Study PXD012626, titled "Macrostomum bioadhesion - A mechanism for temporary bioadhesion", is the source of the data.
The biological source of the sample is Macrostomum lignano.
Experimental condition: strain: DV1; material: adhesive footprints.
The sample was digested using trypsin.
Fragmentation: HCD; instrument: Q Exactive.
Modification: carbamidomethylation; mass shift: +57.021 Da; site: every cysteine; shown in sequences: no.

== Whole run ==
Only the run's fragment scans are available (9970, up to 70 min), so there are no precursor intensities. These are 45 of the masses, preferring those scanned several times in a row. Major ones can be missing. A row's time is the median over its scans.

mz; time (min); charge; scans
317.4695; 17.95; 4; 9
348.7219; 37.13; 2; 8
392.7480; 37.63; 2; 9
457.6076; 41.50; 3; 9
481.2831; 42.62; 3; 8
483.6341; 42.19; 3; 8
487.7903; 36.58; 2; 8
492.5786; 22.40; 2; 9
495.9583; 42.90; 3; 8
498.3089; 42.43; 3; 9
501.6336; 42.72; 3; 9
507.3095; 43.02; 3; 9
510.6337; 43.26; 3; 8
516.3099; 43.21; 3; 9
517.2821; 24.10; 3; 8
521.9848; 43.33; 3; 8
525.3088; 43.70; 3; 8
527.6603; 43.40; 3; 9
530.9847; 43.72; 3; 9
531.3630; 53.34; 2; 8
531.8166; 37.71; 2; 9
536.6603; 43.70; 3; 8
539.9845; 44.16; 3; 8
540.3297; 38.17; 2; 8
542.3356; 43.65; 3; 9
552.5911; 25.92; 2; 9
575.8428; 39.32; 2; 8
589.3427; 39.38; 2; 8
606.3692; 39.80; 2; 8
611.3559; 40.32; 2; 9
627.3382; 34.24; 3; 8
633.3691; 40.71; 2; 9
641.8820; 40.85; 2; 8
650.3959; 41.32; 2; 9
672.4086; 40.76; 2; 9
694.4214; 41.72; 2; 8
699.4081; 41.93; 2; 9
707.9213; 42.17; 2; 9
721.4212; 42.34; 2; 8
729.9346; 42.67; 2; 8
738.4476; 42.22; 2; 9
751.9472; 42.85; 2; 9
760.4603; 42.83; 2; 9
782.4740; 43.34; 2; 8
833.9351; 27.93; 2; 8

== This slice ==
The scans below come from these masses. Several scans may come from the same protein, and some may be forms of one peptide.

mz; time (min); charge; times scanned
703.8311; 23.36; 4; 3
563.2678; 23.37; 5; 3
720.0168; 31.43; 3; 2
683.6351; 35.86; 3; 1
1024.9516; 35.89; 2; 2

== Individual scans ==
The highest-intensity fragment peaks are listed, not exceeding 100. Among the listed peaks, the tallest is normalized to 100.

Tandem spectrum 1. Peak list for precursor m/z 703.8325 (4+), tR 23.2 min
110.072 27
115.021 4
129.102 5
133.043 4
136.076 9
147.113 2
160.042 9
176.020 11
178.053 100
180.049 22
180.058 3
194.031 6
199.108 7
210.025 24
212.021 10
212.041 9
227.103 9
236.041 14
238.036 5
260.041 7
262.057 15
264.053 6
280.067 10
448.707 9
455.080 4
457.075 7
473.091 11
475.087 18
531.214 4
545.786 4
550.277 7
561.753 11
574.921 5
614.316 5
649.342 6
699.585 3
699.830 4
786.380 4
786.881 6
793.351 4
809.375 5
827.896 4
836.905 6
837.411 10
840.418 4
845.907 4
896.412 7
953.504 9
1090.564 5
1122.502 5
Sequence: GSDRDLPVLHHSSSTTPESCVSRCK
Posterior probability: 0.90
Ions assigned: y1+ (147.113); y4+ (550.277); y5+ (649.342); y6+ (809.375); y7+ (896.412); y7++ (448.707); y9+ (1122.502); y9++ (561.753); y14++ (793.351); y15+++ (574.921); b5+ (531.214); b8+ (840.418); b9+ (953.504); b10+ (1090.564); b10++ (545.786); b11++ (614.316); b16++ (845.907); y1-H2O+ (129.102); b15-H2O++ (786.380); b15-NH3++ (786.881); b16-H2O++ (836.905); Imm-H (110.072); Imm-C(cam) (133.043); b16-H2O++ isotope (837.411)

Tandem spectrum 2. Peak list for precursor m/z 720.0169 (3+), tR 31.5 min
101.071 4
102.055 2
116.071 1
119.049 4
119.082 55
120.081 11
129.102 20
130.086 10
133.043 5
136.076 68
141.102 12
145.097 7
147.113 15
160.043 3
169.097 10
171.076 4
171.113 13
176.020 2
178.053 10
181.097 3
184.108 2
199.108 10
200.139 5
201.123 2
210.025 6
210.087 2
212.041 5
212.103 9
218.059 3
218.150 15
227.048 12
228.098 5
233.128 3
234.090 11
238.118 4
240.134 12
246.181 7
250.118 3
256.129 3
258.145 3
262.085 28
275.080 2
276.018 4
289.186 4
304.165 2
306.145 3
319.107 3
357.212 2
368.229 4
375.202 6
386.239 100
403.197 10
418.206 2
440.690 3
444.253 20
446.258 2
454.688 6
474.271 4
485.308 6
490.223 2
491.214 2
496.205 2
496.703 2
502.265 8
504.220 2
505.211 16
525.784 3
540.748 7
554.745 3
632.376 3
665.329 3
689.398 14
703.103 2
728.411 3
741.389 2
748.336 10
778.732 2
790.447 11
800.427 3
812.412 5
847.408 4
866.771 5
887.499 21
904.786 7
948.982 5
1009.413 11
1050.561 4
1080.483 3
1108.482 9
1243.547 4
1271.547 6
Sequence: TCGGAYRNEVYPTGFVPAAK
Posterior probability: 0.99
Ions assigned: y1+ (147.113); y2+ (218.150); y3+ (289.186); y3++ (145.097); y4+ (386.239); y5+ (485.308); y6+ (632.376); y7+ (689.398); y8+ (790.447); y9+ (887.499); y9++ (444.253); y10+ (1050.561); y10++ (525.784); y18++ (948.982); b2+ (262.085); b3+ (319.107); b8++ (440.690); b9+ (1009.413); b9++ (505.211); b10+ (1108.482); b10++ (554.745); b11+ (1271.547); y1-H2O+ (129.102); y1-NH3+ (130.086); y2-H2O+ (200.139); y2-NH3+ (201.123); y4-H2O+ (368.229); b9-H2O++ (496.205); b9-NH3++ (496.703); a2+ (234.090); a10+ (1080.483); a11+ (1243.547); internal PA-CO (141.102); internal PA (169.097); internal PT-CO (171.113); internal PT-H2O (181.097); internal PT (199.108); internal CG (218.059); internal PTG-H2O (238.118); internal PAA (240.134); internal PTG (256.129); internal CGG (275.080); internal GFV (304.165); internal TGF (306.145); internal PTGF (403.197); internal PTGFV (502.265); Imm-E (102.055); Imm-F (120.081); Imm-C(cam) (133.043); Imm-Y (136.076)

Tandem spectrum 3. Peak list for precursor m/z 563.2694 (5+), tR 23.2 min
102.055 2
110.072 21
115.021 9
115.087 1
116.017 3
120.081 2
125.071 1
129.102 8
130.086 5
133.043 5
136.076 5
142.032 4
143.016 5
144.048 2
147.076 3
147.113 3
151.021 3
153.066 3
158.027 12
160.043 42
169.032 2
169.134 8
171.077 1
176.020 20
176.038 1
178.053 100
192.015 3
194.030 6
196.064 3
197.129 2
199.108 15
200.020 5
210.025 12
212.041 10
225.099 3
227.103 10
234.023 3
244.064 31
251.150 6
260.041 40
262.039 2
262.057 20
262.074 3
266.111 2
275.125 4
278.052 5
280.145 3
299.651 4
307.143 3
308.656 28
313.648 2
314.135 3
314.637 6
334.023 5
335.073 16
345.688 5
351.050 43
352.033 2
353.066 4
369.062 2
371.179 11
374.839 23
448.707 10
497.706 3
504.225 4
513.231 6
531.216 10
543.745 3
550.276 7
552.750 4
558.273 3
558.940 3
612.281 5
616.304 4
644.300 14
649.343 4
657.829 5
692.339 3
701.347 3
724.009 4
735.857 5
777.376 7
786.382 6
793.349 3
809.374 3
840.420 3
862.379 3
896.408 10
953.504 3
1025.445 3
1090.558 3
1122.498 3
The same neutral mass as scan 1, in a different charge state and at about the same time. The peaks in common include that scan's y1+, y4+, y5+, y6+, y7+, y7++, y9+ and y14++.
Sequence: GSDRDLPVLHHSSSTTPESCVSRCK
Posterior probability: 0.99
Ions assigned: y1+ (147.113); y2+ (307.143); y4+ (550.276); y5+ (649.343); y6+ (809.374); y7+ (896.408); y7++ (448.707); y8+ (1025.445); y8++ (513.231); y9+ (1122.498); y9+++ (374.839); y10++ (612.281); y14++ (793.349); b5+ (531.216); b5++ (266.111); b6+ (644.300); b7++ (371.179); b8+ (840.420); b9+ (953.504); b10+ (1090.558); b12++ (657.829); b13++ (701.347); y1-H2O+ (129.102); y1-NH3+ (130.086); y8-H2O++ (504.225); y9-H2O++ (552.750); b6-H2O++ (313.648); b13-H2O++ (692.339); b14-H2O++ (735.857); b15-H2O++ (786.382); a6+ (616.304); internal PES (314.135); Imm-E (102.055); Imm-H (110.072); Imm-C(cam) (133.043)

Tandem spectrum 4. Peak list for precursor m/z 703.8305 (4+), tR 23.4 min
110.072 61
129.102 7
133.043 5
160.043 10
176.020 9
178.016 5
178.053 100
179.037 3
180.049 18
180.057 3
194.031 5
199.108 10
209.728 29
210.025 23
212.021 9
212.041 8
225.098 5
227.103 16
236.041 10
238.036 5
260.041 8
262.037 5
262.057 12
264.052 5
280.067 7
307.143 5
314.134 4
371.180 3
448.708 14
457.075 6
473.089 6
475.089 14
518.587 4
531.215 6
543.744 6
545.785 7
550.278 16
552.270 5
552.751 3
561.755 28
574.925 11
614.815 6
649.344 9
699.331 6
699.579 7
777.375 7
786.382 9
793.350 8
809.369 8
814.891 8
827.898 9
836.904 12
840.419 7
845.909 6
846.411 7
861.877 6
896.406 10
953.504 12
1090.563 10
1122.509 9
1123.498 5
The same precursor as scan 1 and at about the same time. Recurring here: scan 1's y5+, y6+, y7+, y7++, y9+, y9++, y14++ and y15+++.
Sequence: GSDRDLPVLHHSSSTTPESCVSRCK
Posterior probability: 0.99
Ions assigned: y2+ (307.143); y4+ (550.278); y5+ (649.344); y6+ (809.369); y7+ (896.406); y7++ (448.708); y9+ (1122.509); y9++ (561.755); y14++ (793.350); y15++ (861.877); y15+++ (574.925); b5+ (531.215); b7++ (371.180); b8+ (840.419); b9+ (953.504); b10+ (1090.563); b10++ (545.785); b16++ (845.909); y1-H2O+ (129.102); y9-H2O++ (552.751); b15-H2O++ (786.382); b16-H2O++ (836.904); p-H2O++++ (699.331); p-NH3++++ (699.579); internal TP (199.108); internal HS (225.098); internal PE (227.103); internal PES (314.134); Imm-H (110.072); Imm-C(cam) (133.043); b16++ isotope (846.411)

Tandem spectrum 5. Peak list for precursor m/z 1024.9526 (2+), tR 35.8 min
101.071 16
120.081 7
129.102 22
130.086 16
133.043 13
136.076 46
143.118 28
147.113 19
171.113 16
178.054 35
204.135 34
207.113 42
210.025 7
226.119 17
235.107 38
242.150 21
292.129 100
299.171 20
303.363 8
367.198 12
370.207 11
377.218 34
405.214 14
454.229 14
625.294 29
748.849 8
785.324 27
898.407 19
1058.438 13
Sequence: YAGLQASNWCLCGNSYGK
Posterior probability: 0.99
Ions assigned: y1+ (147.113); y2+ (204.135); y3+ (367.198); y4+ (454.229); y6+ (625.294); y7+ (785.324); y8+ (898.407); y9+ (1058.438); b2+ (235.107); b3+ (292.129); b4+ (405.214); y1-H2O+ (129.102); y1-NH3+ (130.086); a2+ (207.113); a4+ (377.218); internal GL-CO (143.118); internal GL (171.113); internal LQ (242.150); internal GLQ (299.171); internal AGLQ (370.207); Imm-Q (101.071); Imm-C(cam) (133.043); Imm-Y (136.076)

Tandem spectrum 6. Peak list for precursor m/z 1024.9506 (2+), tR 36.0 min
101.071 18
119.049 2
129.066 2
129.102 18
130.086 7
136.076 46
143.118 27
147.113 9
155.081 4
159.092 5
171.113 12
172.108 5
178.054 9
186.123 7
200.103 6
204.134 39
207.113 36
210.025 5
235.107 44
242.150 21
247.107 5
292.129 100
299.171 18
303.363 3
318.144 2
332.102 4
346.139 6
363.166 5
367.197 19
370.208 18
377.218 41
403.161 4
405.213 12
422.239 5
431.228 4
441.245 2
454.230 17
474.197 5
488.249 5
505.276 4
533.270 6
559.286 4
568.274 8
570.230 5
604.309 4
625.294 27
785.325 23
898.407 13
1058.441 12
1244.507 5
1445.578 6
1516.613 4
Same precursor as scan 5 and at about the same time. Shared peaks include that scan's y1+, y2+, y3+, y4+, y6+, y7+, y8+ and y9+.
Sequence: YAGLQASNWCLCGNSYGK
Posterior probability: 0.99
Ions assigned: y1+ (147.113); y2+ (204.134); y3+ (367.197); y4+ (454.230); y5+ (568.274); y6+ (625.294); y7+ (785.325); y8+ (898.407); y9+ (1058.441); y10+ (1244.507); b2+ (235.107); b3+ (292.129); b4+ (405.213); b5+ (533.270); b6+ (604.309); y1-H2O+ (129.102); y1-NH3+ (130.086); y2-H2O+ (186.123); a2+ (207.113); a4+ (377.218); a5+ (505.276); internal AG (129.066); internal GL-CO (143.118); internal GL (171.113); internal QA-CO (172.108); internal QA (200.103); internal LQ (242.150); internal GLQ (299.171); internal CGN (332.102); internal AGLQ (370.208); Imm-Q (101.071); Imm-Y (136.076); Imm-W (159.092)

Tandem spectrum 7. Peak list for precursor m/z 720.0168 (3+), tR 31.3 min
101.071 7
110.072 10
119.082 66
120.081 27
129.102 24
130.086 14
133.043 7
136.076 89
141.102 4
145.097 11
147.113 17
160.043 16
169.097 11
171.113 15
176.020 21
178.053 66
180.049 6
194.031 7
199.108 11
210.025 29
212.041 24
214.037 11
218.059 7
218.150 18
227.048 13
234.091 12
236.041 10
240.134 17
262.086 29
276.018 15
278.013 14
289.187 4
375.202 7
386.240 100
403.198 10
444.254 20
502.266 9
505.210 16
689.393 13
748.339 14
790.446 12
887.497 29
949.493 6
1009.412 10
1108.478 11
The same precursor as scan 2 and at about the same time. The peaks in common include that scan's y2+, y3+, y3++, y4+, y7+, y8+, y9+ and y9++.
Sequence: TCGGAYRNEVYPTGFVPAAK
Posterior probability: 0.99
Ions assigned: y1+ (147.113); y2+ (218.150); y3+ (289.187); y3++ (145.097); y4+ (386.240); y7+ (689.393); y8+ (790.446); y9+ (887.497); y9++ (444.254); b2+ (262.086); b9+ (1009.412); b9++ (505.210); b10+ (1108.478); y1-H2O+ (129.102); y1-NH3+ (130.086); a2+ (234.091); internal PA-CO (141.102); internal PA (169.097); internal PT-CO (171.113); internal PT (199.108); internal CG (218.059); internal PAA (240.134); internal PTGF (403.198); internal PTGFV (502.266); Imm-F (120.081); Imm-C(cam) (133.043); Imm-Y (136.076)

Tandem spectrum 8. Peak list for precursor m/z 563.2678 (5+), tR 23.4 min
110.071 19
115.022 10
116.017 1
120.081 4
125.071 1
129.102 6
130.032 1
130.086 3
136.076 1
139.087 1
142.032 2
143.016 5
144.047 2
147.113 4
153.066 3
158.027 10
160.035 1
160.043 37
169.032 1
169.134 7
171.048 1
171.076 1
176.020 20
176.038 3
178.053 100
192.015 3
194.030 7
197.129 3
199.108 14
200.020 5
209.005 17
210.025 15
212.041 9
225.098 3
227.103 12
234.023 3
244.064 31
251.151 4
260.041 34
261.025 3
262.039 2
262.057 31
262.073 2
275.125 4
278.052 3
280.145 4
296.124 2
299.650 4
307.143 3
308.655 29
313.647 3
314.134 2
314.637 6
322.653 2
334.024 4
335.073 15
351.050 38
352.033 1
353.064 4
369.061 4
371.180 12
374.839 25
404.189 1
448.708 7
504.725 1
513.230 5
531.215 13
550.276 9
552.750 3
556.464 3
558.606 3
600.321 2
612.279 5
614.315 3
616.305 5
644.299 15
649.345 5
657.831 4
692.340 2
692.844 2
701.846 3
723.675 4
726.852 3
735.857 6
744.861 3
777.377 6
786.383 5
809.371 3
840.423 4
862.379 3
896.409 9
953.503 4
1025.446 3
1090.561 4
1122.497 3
Same neutral mass as scan 1, at another charge and at about the same time. Shared peaks include that scan's b11++, y1+, y4+, y5+, y6+, y7+, y7++ and y9+.
Sequence: GSDRDLPVLHHSSSTTPESCVSRCK
Posterior probability: 0.99
Ions assigned: y1+ (147.113); y2+ (307.143); y4+ (550.276); y5+ (649.345); y6+ (809.371); y7+ (896.409); y7++ (448.708); y8+ (1025.446); y8++ (513.230); y9+ (1122.497); y9+++ (374.839); y10++ (612.279); y19+++ (723.675); b5+ (531.215); b6+ (644.299); b6++ (322.653); b7++ (371.180); b8+ (840.423); b9+ (953.503); b10+ (1090.561); b11++ (614.315); b12++ (657.831); b14++ (744.861); y1-H2O+ (129.102); y1-NH3+ (130.086); y9-H2O++ (552.750); b6-H2O++ (313.647); b13-H2O++ (692.340); b14-H2O++ (735.857); b15-H2O++ (786.383); a6+ (616.305); internal PES-H2O (296.124); internal PES (314.134); Imm-H (110.071); b13-H2O++ isotope (692.844)

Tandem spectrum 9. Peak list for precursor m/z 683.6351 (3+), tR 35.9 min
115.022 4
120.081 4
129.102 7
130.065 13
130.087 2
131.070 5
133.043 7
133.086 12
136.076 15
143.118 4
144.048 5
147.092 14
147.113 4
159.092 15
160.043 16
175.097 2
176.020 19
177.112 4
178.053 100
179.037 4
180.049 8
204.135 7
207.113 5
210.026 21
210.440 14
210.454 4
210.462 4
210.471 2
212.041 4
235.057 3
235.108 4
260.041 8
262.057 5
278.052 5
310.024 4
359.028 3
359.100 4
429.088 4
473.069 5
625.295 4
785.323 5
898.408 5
The same neutral mass as scan 6, at another charge and at about the same time. The peaks in common include scan 6's b2+, y1+, y2+, y6+, y7+ and y8+.
Sequence: YAGLQASNWCLCGNSYGK
Posterior probability: 0.90
Ions assigned: y1+ (147.113); y2+ (204.135); y6+ (625.295); y7+ (785.323); y8+ (898.408); b2+ (235.108); y1-H2O+ (129.102); y1-NH3+ (130.087); a2+ (207.113); Imm-C(cam) (133.043); Imm-Y (136.076); Imm-W (159.092)

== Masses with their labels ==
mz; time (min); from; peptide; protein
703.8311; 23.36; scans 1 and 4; GSDRDLPVLHHSSSTTPESCVSRCK; WSC domain-containing protein (A0A267ESG6)
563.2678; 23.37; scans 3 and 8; GSDRDLPVLHHSSSTTPESCVSRCK; WSC domain-containing protein (A0A267ESG6)
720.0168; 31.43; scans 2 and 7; TCGGAYRNEVYPTGFVPAAK; WSC domain-containing protein (A0A267ESG6)
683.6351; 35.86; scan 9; YAGLQASNWCLCGNSYGK; WSC domain-containing protein (A0A267ESG6)
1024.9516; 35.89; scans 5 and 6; YAGLQASNWCLCGNSYGK; WSC domain-containing protein (A0A267ESG6)

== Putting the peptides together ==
- Scans 1, 2, 3, 4, 5, 6, 7, 8 and 9: 3 peptides of WSC domain-containing protein (BOX15_Mlig001756g3, A0A267ESG6). These scans cover residues 33-57, 63-80 and 100-119 of its 213 residues.